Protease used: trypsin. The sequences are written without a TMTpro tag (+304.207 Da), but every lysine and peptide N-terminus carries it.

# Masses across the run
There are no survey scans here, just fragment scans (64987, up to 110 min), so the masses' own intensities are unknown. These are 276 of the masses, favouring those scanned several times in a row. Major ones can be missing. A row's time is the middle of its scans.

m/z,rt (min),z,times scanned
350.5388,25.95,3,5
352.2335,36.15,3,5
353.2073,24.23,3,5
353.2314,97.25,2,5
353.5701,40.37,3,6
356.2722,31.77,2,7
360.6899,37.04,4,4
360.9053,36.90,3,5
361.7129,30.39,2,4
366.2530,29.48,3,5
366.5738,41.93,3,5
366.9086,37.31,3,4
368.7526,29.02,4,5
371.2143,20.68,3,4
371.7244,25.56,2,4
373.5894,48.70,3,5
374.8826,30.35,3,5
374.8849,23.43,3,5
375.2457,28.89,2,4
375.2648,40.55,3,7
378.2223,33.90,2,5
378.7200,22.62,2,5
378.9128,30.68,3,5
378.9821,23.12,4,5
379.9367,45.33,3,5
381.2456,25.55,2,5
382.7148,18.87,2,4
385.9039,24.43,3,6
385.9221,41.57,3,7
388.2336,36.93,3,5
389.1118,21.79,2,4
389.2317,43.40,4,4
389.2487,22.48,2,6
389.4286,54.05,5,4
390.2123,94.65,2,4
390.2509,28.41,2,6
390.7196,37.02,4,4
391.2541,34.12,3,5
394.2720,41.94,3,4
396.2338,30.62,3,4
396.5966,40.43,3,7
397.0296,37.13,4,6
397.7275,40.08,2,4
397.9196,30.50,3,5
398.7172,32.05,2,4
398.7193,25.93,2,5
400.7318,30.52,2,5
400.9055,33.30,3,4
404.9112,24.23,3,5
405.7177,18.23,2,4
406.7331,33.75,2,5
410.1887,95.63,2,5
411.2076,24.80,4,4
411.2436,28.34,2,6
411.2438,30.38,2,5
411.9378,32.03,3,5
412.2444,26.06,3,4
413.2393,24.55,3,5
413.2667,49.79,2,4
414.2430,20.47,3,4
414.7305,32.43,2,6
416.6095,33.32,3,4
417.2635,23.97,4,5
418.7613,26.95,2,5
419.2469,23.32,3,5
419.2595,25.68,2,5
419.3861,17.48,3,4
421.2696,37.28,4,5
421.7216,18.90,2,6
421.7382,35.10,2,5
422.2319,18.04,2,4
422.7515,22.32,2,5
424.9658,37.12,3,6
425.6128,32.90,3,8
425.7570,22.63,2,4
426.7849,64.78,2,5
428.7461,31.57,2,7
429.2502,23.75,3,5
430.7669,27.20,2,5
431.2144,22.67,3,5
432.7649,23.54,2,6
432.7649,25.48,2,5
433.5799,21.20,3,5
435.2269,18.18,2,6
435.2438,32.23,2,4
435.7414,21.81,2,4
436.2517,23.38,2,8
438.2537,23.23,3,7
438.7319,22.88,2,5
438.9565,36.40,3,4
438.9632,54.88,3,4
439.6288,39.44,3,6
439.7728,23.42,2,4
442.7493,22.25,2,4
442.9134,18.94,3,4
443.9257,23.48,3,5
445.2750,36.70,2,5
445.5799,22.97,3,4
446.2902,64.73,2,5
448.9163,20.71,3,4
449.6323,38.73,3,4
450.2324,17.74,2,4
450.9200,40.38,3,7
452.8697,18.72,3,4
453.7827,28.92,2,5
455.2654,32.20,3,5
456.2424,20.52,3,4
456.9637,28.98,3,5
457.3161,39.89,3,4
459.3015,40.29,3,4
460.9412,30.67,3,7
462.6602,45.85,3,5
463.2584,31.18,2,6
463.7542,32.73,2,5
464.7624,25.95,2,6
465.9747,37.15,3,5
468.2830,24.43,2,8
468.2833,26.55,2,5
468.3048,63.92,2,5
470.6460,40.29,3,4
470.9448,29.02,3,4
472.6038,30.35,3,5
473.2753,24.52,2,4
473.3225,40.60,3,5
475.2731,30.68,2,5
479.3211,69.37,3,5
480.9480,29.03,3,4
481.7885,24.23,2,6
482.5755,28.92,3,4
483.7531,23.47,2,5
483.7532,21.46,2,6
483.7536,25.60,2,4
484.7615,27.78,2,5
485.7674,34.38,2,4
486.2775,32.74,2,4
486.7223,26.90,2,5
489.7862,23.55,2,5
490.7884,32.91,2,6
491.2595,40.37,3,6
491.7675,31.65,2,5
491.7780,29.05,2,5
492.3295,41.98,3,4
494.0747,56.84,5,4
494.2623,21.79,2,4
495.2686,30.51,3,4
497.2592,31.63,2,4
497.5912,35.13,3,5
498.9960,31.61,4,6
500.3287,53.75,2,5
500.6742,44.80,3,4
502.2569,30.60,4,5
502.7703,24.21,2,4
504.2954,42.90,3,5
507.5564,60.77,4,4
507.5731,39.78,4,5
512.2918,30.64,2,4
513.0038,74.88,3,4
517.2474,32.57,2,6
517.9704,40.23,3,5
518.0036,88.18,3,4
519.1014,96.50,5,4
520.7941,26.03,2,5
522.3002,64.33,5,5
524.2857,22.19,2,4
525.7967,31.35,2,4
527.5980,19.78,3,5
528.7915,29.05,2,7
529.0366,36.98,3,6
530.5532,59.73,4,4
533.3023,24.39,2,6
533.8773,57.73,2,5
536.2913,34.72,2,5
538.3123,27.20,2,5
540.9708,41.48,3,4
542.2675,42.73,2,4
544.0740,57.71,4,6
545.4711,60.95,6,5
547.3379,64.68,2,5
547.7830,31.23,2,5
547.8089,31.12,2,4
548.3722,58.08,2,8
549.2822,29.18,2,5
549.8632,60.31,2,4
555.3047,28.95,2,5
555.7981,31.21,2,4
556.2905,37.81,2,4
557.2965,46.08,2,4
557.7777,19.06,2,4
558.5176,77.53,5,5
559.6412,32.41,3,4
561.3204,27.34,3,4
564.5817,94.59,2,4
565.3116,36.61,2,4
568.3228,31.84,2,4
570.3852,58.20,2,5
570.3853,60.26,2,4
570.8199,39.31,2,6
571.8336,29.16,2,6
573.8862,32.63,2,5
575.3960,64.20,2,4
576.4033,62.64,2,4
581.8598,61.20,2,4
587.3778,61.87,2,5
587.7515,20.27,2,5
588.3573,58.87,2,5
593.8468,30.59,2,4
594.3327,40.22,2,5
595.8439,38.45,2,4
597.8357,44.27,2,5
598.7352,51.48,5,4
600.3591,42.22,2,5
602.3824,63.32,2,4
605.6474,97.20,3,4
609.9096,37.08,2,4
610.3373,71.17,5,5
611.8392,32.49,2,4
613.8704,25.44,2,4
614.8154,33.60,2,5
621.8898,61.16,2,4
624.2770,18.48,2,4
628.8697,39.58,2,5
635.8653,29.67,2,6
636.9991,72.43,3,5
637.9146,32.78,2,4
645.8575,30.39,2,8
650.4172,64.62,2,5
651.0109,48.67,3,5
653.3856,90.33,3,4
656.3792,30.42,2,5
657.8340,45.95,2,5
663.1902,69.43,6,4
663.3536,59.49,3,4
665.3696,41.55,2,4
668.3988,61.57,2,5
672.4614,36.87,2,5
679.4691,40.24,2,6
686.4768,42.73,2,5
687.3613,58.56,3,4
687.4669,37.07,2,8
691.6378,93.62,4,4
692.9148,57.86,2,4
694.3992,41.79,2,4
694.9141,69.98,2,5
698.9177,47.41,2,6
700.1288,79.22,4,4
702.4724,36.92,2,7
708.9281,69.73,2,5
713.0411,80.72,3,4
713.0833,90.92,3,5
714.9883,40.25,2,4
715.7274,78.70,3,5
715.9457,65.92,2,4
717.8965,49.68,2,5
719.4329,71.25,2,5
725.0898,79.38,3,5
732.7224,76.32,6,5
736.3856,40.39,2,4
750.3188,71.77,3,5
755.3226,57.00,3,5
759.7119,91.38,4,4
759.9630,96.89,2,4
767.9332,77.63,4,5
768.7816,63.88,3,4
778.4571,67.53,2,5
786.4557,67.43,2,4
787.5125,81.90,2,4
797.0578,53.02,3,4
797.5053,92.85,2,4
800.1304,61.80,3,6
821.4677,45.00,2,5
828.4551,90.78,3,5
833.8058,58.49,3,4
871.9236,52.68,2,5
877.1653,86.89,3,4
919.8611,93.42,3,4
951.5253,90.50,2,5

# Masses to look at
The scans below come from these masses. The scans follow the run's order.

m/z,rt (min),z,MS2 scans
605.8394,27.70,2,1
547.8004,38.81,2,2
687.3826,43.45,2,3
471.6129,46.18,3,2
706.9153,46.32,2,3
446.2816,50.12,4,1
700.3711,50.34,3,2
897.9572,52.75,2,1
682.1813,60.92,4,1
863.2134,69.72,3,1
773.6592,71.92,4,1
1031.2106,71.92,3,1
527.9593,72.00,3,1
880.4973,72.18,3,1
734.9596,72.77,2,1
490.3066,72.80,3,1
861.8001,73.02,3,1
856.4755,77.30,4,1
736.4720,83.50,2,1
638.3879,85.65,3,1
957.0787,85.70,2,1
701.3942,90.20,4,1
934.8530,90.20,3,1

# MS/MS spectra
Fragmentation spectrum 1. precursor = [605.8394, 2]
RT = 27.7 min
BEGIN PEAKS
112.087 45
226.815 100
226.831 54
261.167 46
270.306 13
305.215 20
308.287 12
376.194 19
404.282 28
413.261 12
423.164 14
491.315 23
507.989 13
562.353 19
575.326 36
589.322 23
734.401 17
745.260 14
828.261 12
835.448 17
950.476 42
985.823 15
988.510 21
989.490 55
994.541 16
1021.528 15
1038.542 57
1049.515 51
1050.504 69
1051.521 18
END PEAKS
Explained peaks: -
Proposed peptide: not identified

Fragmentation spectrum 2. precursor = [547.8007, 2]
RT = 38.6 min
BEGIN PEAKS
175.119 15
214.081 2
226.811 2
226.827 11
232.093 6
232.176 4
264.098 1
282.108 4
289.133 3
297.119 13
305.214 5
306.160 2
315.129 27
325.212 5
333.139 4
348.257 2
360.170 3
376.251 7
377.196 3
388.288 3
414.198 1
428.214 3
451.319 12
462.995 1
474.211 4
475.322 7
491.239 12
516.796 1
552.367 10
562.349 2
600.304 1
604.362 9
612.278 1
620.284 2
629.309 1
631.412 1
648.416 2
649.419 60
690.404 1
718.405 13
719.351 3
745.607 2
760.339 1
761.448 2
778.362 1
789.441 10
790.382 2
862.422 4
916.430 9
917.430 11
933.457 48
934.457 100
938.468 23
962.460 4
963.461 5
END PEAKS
Explained peaks:
175.119 → y1 +R
306.160 → y2 +M
377.196 → y3 +A
491.239 → y4 +N
620.284 → y5 +Q[+0.9840]
719.351 → y6 +V
376.251 → b1 +A
475.322 → b2 +V
604.362 → b3 +Q[+0.9840]
718.405 → b4 +N
789.441 → b5 +A
289.133 → y2-NH3
360.170 → y3-NH3
474.211 → y4-NH3
348.257 → a1
761.448 → a5
305.214 → cleaved tag
Proposed peptide: AVQ[+0.9840]NAMR (confident)

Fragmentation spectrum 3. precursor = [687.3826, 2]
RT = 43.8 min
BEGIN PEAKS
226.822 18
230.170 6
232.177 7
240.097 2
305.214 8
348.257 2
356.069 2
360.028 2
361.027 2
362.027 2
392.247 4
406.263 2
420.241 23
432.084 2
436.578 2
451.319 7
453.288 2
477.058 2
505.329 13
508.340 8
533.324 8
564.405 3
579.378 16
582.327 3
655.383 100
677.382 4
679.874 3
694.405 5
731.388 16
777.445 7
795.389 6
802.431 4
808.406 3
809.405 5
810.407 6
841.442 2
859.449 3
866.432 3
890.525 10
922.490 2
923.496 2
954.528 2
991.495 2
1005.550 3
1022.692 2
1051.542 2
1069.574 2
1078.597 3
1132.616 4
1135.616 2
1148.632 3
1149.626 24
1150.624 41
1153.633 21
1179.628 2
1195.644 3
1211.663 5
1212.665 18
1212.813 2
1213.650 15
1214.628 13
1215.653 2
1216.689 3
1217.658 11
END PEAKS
Explained peaks:
451.319 → y1 +K
508.340 → y2 +G
579.378 → y3 +A
694.405 → y4 +D
841.442 → y5 +M[+15.9949]
954.528 → y6 +I
420.241 → b1 +D
533.324 → b2 +I
795.389 → b4 +M[+15.9949]D
866.432 → b5 +A
677.382 → y4-NH3
777.445 → y5-CH4SO
890.525 → y6-CH4SO
731.388 → b4-CH4SO
802.431 → b5-CH4SO
859.449 → b6-CH4SO
392.247 → a1
505.329 → a2
655.383 → p-CH4SO²⁺
305.214 → cleaved tag
Proposed peptide: DIM[+15.9949]DAGK (confident)

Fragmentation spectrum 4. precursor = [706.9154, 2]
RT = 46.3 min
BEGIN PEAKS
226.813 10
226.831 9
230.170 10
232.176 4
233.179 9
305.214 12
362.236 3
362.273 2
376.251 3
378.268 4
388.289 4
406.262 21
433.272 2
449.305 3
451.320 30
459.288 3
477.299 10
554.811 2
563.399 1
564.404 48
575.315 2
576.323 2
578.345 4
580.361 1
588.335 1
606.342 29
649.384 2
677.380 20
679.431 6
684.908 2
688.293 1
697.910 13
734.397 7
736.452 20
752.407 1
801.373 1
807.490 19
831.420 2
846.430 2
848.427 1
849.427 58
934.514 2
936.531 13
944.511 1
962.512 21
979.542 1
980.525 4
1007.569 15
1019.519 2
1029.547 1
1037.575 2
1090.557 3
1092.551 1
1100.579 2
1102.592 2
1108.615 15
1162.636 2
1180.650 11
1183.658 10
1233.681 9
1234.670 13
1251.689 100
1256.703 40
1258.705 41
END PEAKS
Explained peaks:
451.320 → y1 +K
564.404 → y2 +L
679.431 → y3 +D
736.452 → y4 +G
807.490 → y5 +A
936.531 → y6 +E
1007.569 → y7 +A
406.262 → b1 +T
477.299 → b2 +A
606.342 → b3 +E
677.380 → b4 +A
734.397 → b5 +G
849.427 → b6 +D
962.512 → b7 +L
459.288 → b2-H2O
588.335 → b3-H2O
831.420 → b6-H2O
378.268 → a1
449.305 → a2
578.345 → a3
649.384 → a4
934.514 → a7
697.910 → p-H2O²⁺
305.214 → cleaved tag
Proposed peptide: TAEAGDLK (confident)

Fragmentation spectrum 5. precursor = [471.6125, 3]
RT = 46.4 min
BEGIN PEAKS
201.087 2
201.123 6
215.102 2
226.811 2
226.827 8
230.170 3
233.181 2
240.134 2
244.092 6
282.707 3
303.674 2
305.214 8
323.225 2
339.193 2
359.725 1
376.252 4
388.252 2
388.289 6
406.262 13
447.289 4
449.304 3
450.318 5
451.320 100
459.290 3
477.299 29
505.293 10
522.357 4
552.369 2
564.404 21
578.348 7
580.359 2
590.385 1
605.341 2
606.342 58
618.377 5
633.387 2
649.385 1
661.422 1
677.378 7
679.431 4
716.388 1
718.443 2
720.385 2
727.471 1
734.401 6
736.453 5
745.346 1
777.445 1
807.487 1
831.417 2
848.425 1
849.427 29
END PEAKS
The same neutral mass as scan 4, at another charge and at about the same time. The peaks in common include that scan's b4, b5, b6, y1, y2, y3, y4 and y5.
Explained peaks:
451.320 → y1 +K
564.404 → y2 +L
282.707 → y2²⁺
679.431 → y3 +D
736.453 → y4 +G
807.487 → y5 +A
406.262 → b1 +T
477.299 → b2 +A
606.342 → b3 +E
677.378 → b4 +A
734.401 → b5 +G
849.427 → b6 +D
661.422 → y3-H2O
718.443 → y4-H2O
359.725 → y4-H2O²⁺
459.290 → b2-H2O
716.388 → b5-H2O
831.417 → b6-H2O
449.304 → a2
578.348 → a3
649.385 → a4
201.087 → internal AE
244.092 → internal AGD
305.214 → cleaved tag
Proposed peptide: TAEAGDLK (confident)

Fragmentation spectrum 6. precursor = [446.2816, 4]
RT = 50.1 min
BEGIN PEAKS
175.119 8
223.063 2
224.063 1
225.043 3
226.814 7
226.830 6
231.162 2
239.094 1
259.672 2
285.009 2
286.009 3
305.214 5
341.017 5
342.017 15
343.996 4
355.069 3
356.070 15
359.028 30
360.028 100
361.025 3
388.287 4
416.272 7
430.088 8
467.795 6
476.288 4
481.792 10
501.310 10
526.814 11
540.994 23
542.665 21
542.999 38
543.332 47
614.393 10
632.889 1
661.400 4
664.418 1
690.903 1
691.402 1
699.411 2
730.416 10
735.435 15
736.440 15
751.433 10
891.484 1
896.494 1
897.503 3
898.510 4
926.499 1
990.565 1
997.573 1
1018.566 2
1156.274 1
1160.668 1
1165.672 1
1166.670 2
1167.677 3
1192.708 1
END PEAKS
Explained peaks:
175.119 → y1 +R
476.288 → y5²⁺
526.814 → y6²⁺ +T
632.889 → y8²⁺ +LV
661.400 → y9²⁺ +G
231.162 → b1²⁺ +R
259.672 → b2²⁺ +G
416.272 → b5²⁺ +LVT
481.792 → b6²⁺ +M
501.310 → b2-NH3
614.393 → b3-NH3
305.214 → cleaved tag
Proposed peptide: RGLVTMVNKR (probable)

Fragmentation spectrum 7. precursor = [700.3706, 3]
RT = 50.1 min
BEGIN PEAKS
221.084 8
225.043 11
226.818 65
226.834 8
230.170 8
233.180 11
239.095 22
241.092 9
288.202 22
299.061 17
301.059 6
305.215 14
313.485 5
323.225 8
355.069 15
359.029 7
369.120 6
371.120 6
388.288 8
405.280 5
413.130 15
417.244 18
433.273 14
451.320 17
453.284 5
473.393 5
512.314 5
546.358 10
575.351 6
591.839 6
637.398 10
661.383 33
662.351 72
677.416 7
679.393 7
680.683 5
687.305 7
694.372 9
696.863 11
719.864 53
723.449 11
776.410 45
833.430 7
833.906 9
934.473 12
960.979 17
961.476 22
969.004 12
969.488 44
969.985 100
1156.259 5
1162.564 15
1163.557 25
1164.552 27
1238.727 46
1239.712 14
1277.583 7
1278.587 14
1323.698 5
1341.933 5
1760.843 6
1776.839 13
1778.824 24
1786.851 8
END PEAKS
Explained peaks:
451.320 → y1 +K
637.398 → y2 +W
1323.698 → y8
662.351 → y8²⁺
719.864 → y9²⁺ +N[+0.9840]
433.273 → b1 +Q
546.358 → b2 +L
661.383 → b3 +D
776.410 → b4 +N[+0.9840]
833.430 → b5 +G
405.280 → a1
694.372 → p-H2O³⁺
305.215 → cleaved tag
Proposed peptide: QLDN[+0.9840]GQSREEWK (confident)

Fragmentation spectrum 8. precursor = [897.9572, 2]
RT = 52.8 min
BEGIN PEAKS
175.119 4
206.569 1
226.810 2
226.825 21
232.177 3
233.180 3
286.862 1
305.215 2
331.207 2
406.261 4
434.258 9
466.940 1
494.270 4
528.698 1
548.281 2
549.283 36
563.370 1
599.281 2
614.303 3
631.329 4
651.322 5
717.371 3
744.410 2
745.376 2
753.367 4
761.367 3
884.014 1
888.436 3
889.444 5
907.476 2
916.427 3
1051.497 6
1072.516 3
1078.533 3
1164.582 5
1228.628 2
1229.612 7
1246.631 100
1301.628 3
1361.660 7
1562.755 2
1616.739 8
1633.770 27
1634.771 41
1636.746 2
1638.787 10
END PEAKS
Explained peaks:
175.119 → y1 +R
331.207 → y3 +GV
494.270 → y4 +Y
631.329 → y5 +H
744.410 → y6 +I
907.476 → y7 +Y
1078.533 → y9 +GN
1246.631 → y11 +PA
1361.660 → y12 +D
434.258 → b1 +E
549.283 → b2 +D
717.371 → b4 +PA
888.436 → b6 +GN
1051.497 → b7 +Y
1164.582 → b8 +I
651.322 → b9²⁺ +H
761.367 → b11²⁺ +YG
614.303 → y5-NH3
1229.612 → y11-NH3
406.261 → a1
889.444 → p-NH3²⁺
305.215 → cleaved tag
Proposed peptide: EDPAGNYIHYGVR (confident)

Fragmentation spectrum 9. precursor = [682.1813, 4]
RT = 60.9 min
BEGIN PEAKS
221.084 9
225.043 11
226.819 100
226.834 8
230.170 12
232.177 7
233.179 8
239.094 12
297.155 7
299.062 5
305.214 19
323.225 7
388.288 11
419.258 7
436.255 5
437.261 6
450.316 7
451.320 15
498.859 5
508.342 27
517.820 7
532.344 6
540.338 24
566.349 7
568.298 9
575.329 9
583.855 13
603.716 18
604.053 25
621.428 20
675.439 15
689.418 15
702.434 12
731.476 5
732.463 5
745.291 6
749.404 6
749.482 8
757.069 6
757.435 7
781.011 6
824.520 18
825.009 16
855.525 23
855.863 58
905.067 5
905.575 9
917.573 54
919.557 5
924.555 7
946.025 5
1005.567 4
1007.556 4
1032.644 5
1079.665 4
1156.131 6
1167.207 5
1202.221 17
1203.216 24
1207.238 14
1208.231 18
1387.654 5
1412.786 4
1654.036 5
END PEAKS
Explained peaks:
451.320 → y1 +K
508.342 → y2 +G
621.428 → y3 +L
749.482 → y4 +Q
917.573 → y6 +PA
675.439 → y7²⁺ +K
419.258 → b1 +N
532.344 → b2 +I
1079.665 → b4 +KD
540.338 → b4²⁺
583.855 → b5²⁺ +S
905.067 → b8²⁺ +PIK
603.716 → b8³⁺
702.434 → b11³⁺ +PAQ
731.476 → y4-H2O
732.463 → y4-NH3
297.155 → internal PAQ
305.214 → cleaved tag
604.053 → b8³⁺+i
905.575 → b8²⁺+i
Proposed peptide: NIKDSPIKPAQLGK (confident)

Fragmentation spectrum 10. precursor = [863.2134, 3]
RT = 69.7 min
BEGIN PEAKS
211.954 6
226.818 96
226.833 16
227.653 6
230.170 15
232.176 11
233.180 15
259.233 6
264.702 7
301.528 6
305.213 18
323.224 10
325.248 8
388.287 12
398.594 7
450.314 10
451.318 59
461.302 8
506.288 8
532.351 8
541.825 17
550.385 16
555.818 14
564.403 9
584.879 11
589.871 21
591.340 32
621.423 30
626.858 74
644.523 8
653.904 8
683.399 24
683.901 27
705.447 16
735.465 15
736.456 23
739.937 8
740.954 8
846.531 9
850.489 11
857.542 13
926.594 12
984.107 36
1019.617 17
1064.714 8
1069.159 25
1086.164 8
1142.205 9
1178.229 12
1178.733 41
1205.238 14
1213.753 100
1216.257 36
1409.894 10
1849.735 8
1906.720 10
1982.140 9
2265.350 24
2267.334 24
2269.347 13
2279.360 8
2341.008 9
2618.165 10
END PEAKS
Explained peaks:
451.318 → y1 +K
550.385 → y2 +V
621.423 → y3 +A
736.456 → y4 +D
584.879 → y5²⁺ +K
1409.894 → y7 +QL
705.447 → y7²⁺
1178.733 → b5
589.871 → b5²⁺
653.904 → b6²⁺ +Q
926.594 → b8²⁺ +LK
984.107 → b9²⁺ +D
1019.617 → b10²⁺ +A
1069.159 → b11²⁺ +V
857.542 → p-NH3³⁺
305.213 → cleaved tag
Proposed peptide: LNKVDQLKDAVK (confident)

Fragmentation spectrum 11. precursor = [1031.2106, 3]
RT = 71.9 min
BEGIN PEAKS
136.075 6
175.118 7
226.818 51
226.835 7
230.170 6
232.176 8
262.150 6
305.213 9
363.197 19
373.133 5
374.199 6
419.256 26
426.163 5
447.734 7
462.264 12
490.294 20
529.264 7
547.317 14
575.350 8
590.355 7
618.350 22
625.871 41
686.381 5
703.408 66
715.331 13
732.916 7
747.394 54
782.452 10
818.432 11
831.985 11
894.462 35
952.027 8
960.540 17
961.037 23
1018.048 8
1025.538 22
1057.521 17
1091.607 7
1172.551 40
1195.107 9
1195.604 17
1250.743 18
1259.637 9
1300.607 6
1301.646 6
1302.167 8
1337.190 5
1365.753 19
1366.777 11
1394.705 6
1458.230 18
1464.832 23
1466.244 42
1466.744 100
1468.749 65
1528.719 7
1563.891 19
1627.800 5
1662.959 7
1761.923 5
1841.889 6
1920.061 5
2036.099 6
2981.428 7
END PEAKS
Explained peaks:
175.118 → y1 +R
262.150 → y2 +S
363.197 → y3 +T
462.264 → y4 +V
575.350 → y5 +L
703.408 → y6 +Q
818.432 → y7 +D
1250.743 → y8 +K
625.871 → y8²⁺
1365.753 → y9 +D
1464.832 → y10 +V
732.916 → y10²⁺
1563.891 → y11 +V
782.452 → y11²⁺
1662.959 → y12 +V
831.985 → y12²⁺
1920.061 → y14 +QE
960.540 → y14²⁺
1018.048 → y15²⁺ +D
1337.190 → y21²⁺
419.256 → b1 +N
490.294 → b2 +A
547.317 → b3 +G
618.350 → b4 +A
747.394 → b5 +E
894.462 → b6 +F
1057.521 → b7 +Y
1172.551 → b8 +D
1300.607 → b9 +Q
1528.719 → b11 +EV
1627.800 → b12 +V
1841.889 → b14 +VD
1195.107 → b16²⁺ +KD
686.381 → y6-NH3
952.027 → y14-NH3²⁺
590.355 → a4
1025.538 → p-NH3³⁺
373.133 → internal DQE
426.163 → internal FYD
136.075 → immonium Y
305.213 → cleaved tag
961.037 → y14²⁺+i
1195.604 → b16²⁺+i
Proposed peptide: NAGAEFYDQEVVVDKDQLVTSR (confident)

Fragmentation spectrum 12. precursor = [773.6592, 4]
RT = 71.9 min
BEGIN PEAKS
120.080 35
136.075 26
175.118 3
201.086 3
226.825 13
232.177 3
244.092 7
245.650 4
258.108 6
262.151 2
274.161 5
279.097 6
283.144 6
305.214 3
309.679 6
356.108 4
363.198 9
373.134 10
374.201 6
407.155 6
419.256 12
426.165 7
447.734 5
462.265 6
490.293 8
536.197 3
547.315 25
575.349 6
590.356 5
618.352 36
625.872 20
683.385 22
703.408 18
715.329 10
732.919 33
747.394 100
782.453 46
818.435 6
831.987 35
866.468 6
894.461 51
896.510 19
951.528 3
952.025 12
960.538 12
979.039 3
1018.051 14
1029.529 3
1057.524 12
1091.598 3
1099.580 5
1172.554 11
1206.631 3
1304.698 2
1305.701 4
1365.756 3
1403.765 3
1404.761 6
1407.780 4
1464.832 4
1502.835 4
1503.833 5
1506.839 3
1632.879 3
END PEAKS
Same neutral mass as scan 11, in a different charge state and at about the same time. Recurring here: that scan's y8²⁺, y9, y10, y10²⁺, y11²⁺, y12²⁺, y14²⁺ and y15²⁺.
Explained peaks:
175.118 → y1 +R
262.151 → y2 +S
363.198 → y3 +T
462.265 → y4 +V
575.349 → y5 +L
703.408 → y6 +Q
818.435 → y7 +D
625.872 → y8²⁺ +K
1365.756 → y9 +D
683.385 → y9²⁺
1464.832 → y10 +V
732.919 → y10²⁺
782.453 → y11²⁺ +V
831.987 → y12²⁺ +V
896.510 → y13²⁺ +E
960.538 → y14²⁺ +Q
1018.051 → y15²⁺ +D
1099.580 → y16²⁺ +Y
419.256 → b1 +N
490.293 → b2 +A
547.315 → b3 +G
618.352 → b4 +A
747.394 → b5 +E
894.461 → b6 +F
1057.524 → b7 +Y
1172.554 → b8 +D
951.528 → y14-H2O²⁺
952.025 → y14-NH3²⁺
590.356 → a4
866.468 → a6
1029.529 → a7
201.086 → internal AE
244.092 → internal DQ
258.108 → internal QE
279.097 → internal YD
373.134 → internal DQE
407.155 → internal YDQ
426.165 → internal FYD
536.197 → internal YDQE
120.080 → immonium F
136.075 → immonium Y
305.214 → cleaved tag
Proposed peptide: NAGAEFYDQEVVVDKDQLVTSR (confident)

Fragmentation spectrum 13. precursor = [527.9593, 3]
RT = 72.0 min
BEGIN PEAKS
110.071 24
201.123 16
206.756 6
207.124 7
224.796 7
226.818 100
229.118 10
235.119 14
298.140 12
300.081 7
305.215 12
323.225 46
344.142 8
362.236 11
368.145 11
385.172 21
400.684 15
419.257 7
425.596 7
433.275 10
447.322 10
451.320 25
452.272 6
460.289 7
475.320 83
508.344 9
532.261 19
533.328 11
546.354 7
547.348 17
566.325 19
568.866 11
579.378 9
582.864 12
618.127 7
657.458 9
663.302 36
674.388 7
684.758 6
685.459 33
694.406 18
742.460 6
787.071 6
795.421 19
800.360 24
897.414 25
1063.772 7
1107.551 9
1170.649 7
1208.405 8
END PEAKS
Explained peaks:
532.261 → y4
663.302 → y5 +M
800.360 → y6 +H
400.684 → y6²⁺
897.414 → y7 +P
1107.551 → y9 +PL
362.236 → b1 +G
475.320 → b2 +L
685.459 → b4 +PL
460.289 → b6²⁺ +PH
447.322 → a2
657.458 → a4
110.071 → immonium H
305.215 → cleaved tag
Proposed peptide: GLPLPHMGWNR (confident)

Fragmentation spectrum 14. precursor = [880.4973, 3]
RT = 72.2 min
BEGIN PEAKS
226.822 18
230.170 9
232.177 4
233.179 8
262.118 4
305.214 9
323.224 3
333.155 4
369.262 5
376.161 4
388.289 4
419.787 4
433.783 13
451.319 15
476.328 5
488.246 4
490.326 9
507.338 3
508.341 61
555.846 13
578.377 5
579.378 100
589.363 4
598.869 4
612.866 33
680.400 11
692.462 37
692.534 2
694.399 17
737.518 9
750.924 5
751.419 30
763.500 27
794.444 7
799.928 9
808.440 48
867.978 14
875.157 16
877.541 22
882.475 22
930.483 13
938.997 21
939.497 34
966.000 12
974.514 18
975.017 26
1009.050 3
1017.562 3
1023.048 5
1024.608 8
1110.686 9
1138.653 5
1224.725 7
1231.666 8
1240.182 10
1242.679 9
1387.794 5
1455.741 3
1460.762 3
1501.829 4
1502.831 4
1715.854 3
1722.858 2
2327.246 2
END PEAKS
Explained peaks:
451.319 → y1 +K
508.341 → y2 +G
579.378 → y3 +A
692.462 → y4 +I
763.500 → y5 +A
877.541 → y6 +N
1024.608 → y7 +F
1138.653 → y8 +N
737.518 → b1 +K
369.262 → b1²⁺
433.783 → b2²⁺ +E
490.326 → b3²⁺ +L
1110.686 → b4 +M
555.846 → b4²⁺
1224.725 → b5 +N
612.866 → b5²⁺
1387.794 → b6 +Y
694.399 → b6²⁺
1501.829 → b7 +N
751.419 → b7²⁺
808.440 → b8²⁺ +N
938.997 → b10²⁺ +FN
974.514 → b11²⁺ +A
799.928 → b8-NH3²⁺
930.483 → b10-NH3²⁺
966.000 → b11-NH3²⁺
262.118 → internal NF
333.155 → internal FNA
376.161 → internal NNF
305.214 → cleaved tag
939.497 → b10²⁺+i
975.017 → b11²⁺+i
1502.831 → b7+i
Proposed peptide: KELMNYNNFNAIAGK (confident)

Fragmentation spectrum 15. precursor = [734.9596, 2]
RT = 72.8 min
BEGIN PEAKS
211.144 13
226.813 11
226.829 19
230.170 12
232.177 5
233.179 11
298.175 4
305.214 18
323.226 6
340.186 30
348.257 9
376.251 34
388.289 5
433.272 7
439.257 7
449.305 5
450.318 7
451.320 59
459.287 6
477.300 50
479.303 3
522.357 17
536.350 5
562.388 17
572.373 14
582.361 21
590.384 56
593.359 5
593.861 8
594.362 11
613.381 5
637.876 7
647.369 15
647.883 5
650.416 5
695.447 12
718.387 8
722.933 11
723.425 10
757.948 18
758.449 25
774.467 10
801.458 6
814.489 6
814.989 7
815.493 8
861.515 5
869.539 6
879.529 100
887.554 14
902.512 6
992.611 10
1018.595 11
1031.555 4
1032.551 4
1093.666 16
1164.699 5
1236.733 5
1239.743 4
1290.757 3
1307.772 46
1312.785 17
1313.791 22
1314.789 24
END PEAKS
Explained peaks:
451.320 → y1 +K
582.361 → y2 +M
695.447 → y3 +L
879.529 → y5 +PS
992.611 → y6 +L
1093.666 → y7 +T
376.251 → b1 +A
477.300 → b2 +T
590.384 → b3 +L
774.467 → b5 +PS
887.554 → b6 +L
1018.595 → b7 +M
861.515 → y5-H2O
459.287 → b2-H2O
572.373 → b3-H2O
869.539 → b6-H2O
348.257 → a1
449.305 → a2
562.388 → a3
211.144 → internal LP
298.175 → internal LPS
305.214 → cleaved tag
Proposed peptide: ATLPSLMK (probable)

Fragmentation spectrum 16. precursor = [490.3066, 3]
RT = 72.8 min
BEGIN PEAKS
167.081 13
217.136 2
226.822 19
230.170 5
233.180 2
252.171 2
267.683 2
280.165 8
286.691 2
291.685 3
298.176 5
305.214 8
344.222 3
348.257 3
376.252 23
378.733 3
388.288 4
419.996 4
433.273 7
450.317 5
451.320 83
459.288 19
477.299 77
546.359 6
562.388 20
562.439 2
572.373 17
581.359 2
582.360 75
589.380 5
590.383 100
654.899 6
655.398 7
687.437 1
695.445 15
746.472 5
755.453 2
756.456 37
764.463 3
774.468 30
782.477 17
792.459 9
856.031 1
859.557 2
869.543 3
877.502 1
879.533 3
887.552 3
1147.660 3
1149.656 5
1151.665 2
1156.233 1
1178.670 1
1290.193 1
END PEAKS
Same neutral mass as scan 15, in a different charge state and at about the same time. The peaks in common include that scan's b2, b3, b5, b6, y1, y2, y3 and y5.
Explained peaks:
451.320 → y1 +K
582.360 → y2 +M
291.685 → y2²⁺
695.445 → y3 +L
782.477 → y4 +S
879.533 → y5 +P
376.252 → b1 +A
477.299 → b2 +T
590.383 → b3 +L
687.437 → b4 +P
774.468 → b5 +S
887.552 → b6 +L
764.463 → y4-H2O
459.288 → b2-H2O
572.373 → b3-H2O
756.456 → b5-H2O
869.543 → b6-H2O
348.257 → a1
562.388 → a3
746.472 → a5
859.557 → a6
280.165 → internal LPS-H2O
298.176 → internal LPS
305.214 → cleaved tag
Proposed peptide: ATLPSLMK (confident)

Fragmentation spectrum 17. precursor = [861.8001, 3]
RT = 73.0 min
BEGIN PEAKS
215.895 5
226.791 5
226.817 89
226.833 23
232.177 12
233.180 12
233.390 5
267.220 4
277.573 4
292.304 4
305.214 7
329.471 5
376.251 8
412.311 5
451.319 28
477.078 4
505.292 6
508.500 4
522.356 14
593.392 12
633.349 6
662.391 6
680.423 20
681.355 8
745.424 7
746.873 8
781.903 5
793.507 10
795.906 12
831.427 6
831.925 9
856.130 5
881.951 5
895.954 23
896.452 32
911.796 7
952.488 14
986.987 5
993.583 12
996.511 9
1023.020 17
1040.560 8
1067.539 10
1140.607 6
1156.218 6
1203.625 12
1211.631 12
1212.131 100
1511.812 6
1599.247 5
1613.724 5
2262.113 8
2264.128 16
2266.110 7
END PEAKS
Explained peaks:
451.319 → y1 +K
522.356 → y2 +A
593.392 → y3 +A
680.423 → y4 +S
793.507 → y5 +L
993.583 → y7 +AE
376.251 → b1 +A
505.292 → b2 +E
633.349 → b3 +Q
795.906 → b11²⁺
831.427 → b12²⁺ +A
895.954 → b13²⁺ +E
952.488 → b14²⁺ +L
856.130 → p-NH3³⁺
305.214 → cleaved tag
831.925 → b12²⁺+i
896.452 → b13²⁺+i
Proposed peptide: AEQLAEREEMVAELSAAK (confident)

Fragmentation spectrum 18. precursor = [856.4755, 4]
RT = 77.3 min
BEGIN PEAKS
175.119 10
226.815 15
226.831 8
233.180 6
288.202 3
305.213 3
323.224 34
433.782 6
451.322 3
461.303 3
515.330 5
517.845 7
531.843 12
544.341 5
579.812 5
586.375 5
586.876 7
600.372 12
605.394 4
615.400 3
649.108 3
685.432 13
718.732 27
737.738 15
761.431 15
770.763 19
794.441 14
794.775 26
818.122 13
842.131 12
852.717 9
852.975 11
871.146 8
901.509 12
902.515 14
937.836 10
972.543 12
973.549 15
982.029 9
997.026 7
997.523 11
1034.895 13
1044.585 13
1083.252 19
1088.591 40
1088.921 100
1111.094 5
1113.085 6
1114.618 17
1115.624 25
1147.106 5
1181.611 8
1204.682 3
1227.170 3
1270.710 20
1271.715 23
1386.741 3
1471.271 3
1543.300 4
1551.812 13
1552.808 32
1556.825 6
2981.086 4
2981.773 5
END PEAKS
Explained peaks: -
Proposed peptide: no peptide assigned

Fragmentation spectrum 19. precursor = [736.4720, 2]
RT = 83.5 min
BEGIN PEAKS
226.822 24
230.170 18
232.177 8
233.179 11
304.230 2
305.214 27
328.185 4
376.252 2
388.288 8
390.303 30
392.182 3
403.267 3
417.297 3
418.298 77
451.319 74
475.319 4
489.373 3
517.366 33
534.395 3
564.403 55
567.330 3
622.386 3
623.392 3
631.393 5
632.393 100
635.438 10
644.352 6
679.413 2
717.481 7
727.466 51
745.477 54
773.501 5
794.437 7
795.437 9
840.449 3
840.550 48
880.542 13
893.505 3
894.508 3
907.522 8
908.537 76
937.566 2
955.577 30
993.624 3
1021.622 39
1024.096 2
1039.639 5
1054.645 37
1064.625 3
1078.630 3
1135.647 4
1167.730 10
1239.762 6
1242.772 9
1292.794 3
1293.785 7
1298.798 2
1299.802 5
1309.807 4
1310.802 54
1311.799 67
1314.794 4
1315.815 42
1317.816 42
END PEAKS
Explained peaks:
451.319 → y1 +K
564.403 → y2 +L
727.466 → y3 +Y
840.550 → y4 +L
955.577 → y5 +D
1054.645 → y6 +V
418.298 → b1 +I
517.366 → b2 +V
632.393 → b3 +D
745.477 → b4 +L
908.537 → b5 +Y
1021.622 → b6 +L
937.566 → y5-H2O
390.303 → a1
489.373 → a2
717.481 → a4
880.542 → a5
993.624 → a6
328.185 → internal VDL
392.182 → internal DLY
305.214 → cleaved tag
Proposed peptide: IVDLYLK (confident)

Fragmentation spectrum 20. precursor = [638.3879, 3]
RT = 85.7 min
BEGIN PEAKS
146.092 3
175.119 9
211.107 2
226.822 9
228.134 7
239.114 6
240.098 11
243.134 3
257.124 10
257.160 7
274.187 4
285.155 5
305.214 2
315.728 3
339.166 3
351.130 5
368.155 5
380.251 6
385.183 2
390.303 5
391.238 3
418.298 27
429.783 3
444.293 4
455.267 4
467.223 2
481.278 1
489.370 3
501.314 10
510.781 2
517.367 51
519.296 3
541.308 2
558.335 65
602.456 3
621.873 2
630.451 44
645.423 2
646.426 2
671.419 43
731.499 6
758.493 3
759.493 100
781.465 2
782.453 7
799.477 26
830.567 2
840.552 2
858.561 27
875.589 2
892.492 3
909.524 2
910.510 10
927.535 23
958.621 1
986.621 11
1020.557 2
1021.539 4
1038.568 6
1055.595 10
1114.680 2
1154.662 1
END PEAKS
Explained peaks:
175.119 → y1 +R
274.187 → y2 +V
444.293 → y4 +GI
501.314 → y5 +G
558.335 → y6 +G
671.419 → y7 +L
799.477 → y8 +Q
927.535 → y9 +Q
1055.595 → y10 +Q
1154.662 → y11 +V
418.298 → b1 +L
517.367 → b2 +V
630.451 → b3 +L
759.493 → b4 +E
858.561 → b5 +V
986.621 → b6 +Q
1114.680 → b7 +Q
257.160 → y2-NH3
541.308 → y6-NH3
782.453 → y8-NH3
910.510 → y9-NH3
1038.568 → y10-NH3
840.552 → b5-H2O
390.303 → a1
489.370 → a2
602.456 → a3
731.499 → a4
830.567 → a5
958.621 → a6
228.134 → internal VQ
243.134 → internal LE
257.124 → internal QQ
285.155 → internal LGGG
385.183 → internal QQQ
305.214 → cleaved tag
Proposed peptide: LVLEVQQQLGGGIVR (confident)

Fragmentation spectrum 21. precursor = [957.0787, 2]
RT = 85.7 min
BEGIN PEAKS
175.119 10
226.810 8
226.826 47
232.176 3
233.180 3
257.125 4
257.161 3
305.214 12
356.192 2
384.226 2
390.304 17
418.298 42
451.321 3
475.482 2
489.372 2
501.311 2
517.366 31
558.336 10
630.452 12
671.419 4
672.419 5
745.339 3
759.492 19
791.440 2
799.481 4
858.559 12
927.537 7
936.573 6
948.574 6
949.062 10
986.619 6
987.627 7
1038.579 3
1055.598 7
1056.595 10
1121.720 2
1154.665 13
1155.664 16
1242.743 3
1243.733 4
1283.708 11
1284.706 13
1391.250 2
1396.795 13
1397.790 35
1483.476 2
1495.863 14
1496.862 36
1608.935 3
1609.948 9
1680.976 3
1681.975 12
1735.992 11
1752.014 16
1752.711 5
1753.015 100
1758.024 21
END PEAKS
Same neutral mass as scan 20, in a different charge state and at about the same time. Shared peaks include that scan's y1, y5, y6, y7, y8, y9, y10 and y11.
Explained peaks:
175.119 → y1 +R
501.311 → y5
558.336 → y6 +G
671.419 → y7 +L
799.481 → y8 +Q
927.537 → y9 +Q
1055.598 → y10 +Q
1154.665 → y11 +V
1283.708 → y12 +E
1396.795 → y13 +L
1495.863 → y14 +V
418.298 → b1 +L
517.366 → b2 +V
630.452 → b3 +L
759.492 → b4 +E
858.559 → b5 +V
986.619 → b6 +Q
1242.743 → b8 +QQ
257.161 → y2-NH3
1038.579 → y10-NH3
390.304 → a1
489.372 → a2
948.574 → p-NH3²⁺
356.192 → internal VQQ
305.214 → cleaved tag
987.627 → b6+i
1155.664 → y11+i
1284.706 → y12+i
Proposed peptide: LVLEVQQQLGGGIVR (confident)

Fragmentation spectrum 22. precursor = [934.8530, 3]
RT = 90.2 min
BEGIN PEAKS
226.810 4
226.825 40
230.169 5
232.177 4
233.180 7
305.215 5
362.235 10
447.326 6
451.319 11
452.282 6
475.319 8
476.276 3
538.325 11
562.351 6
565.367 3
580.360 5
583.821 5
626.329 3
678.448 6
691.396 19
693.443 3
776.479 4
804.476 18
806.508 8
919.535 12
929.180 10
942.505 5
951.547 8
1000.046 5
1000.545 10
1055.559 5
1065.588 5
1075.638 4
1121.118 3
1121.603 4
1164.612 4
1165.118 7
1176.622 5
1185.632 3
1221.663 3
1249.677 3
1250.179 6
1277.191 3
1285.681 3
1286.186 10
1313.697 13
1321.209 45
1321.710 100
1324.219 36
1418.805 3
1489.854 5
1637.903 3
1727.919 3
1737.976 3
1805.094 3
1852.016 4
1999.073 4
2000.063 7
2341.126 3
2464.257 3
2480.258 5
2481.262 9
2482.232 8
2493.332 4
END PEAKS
Explained peaks:
451.319 → y1 +K
580.360 → y2 +E
693.443 → y3 +L
919.535 → y5 +PE
1075.638 → y6 +R
538.325 → y6²⁺
1418.805 → y9 +LTE
1489.854 → y10 +A
1737.976 → y12 +TF
1852.016 → y13 +N
1999.073 → y14 +F
1000.046 → y14²⁺
1121.118 → y16²⁺ +EI
1164.612 → y17²⁺ +S
362.235 → b1 +G
475.319 → b2 +L
562.351 → b3 +S
691.396 → b4 +E
804.476 → b5 +I
951.547 → b6 +F
1065.588 → b7 +N
1313.697 → b9 +TF
1727.919 → b13
942.505 → b14²⁺ +R
1055.559 → b16²⁺ +PE
1176.622 → b18²⁺ +LE
447.326 → a2
776.479 → a5
929.180 → p-NH3³⁺
305.215 → cleaved tag
1000.545 → y14²⁺+i
1165.118 → y17²⁺+i
2000.063 → y14+i
Proposed peptide: GLSEIFNTFALTERPELEK (confident)

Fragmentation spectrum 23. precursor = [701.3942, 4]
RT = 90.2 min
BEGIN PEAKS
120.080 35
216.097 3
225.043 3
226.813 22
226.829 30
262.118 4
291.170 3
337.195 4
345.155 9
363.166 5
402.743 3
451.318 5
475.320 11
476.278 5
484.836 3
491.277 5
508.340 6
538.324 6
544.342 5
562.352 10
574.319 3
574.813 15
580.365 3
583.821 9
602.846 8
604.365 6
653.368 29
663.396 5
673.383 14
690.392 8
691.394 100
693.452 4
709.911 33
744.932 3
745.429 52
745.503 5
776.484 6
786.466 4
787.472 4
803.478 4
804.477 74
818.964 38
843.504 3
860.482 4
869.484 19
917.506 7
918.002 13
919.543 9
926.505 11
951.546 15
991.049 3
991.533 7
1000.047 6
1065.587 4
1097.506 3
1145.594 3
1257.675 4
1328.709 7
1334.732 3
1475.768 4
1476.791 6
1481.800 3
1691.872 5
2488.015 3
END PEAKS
Same neutral mass as scan 22, in a different charge state and at about the same time. The peaks in common include scan 22's b6, b7, y1, y2, y3, y5, y6²⁺ and y14²⁺.
Explained peaks:
451.318 → y1 +K
580.365 → y2 +E
693.452 → y3 +L
919.543 → y5 +PE
538.324 → y6²⁺ +R
602.846 → y7²⁺ +E
653.368 → y8²⁺ +T
709.911 → y9²⁺ +L
745.429 → y10²⁺ +A
818.964 → y11²⁺ +F
869.484 → y12²⁺ +T
926.505 → y13²⁺ +N
1000.047 → y14²⁺ +F
475.320 → b2 +GL
562.352 → b3 +S
691.394 → b4 +E
804.477 → b5 +I
951.546 → b6 +F
1065.587 → b7 +N
991.049 → b15²⁺
402.743 → y4-H2O²⁺
860.482 → y12-H2O²⁺
917.506 → y13-H2O²⁺
918.002 → y13-NH3²⁺
991.533 → y14-NH3²⁺
544.342 → b3-H2O
673.383 → b4-H2O
786.466 → b5-H2O
663.396 → a4
776.484 → a5
216.097 → internal NT
262.118 → internal FN
345.155 → internal FNT-H2O
363.166 → internal FNT
120.080 → immonium F
Proposed peptide: GLSEIFNTFALTERPELEK (confident)

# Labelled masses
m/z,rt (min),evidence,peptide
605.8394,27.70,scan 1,unassigned
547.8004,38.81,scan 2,AVQ[+0.9840]NAMR
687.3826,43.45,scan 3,DIM[+15.9949]DAGK
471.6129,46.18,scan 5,TAEAGDLK
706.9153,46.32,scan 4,TAEAGDLK
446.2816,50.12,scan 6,RGLVTMVNKR
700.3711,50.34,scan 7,QLDN[+0.9840]GQSREEWK
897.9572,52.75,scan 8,EDPAGNYIHYGVR
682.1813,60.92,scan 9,NIKDSPIKPAQLGK
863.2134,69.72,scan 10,LNKVDQLKDAVK
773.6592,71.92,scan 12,NAGAEFYDQEVVVDKDQLVTSR
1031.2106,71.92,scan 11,NAGAEFYDQEVVVDKDQLVTSR
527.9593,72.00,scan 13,GLPLPHMGWNR
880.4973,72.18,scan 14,KELMNYNNFNAIAGK
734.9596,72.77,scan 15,ATLPSLMK
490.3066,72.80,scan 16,ATLPSLMK
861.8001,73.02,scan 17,AEQLAEREEMVAELSAAK
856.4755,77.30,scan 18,unassigned
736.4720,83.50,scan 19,IVDLYLK
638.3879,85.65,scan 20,LVLEVQQQLGGGIVR
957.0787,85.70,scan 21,LVLEVQQQLGGGIVR
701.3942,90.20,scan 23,GLSEIFNTFALTERPELEK
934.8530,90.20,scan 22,GLSEIFNTFALTERPELEK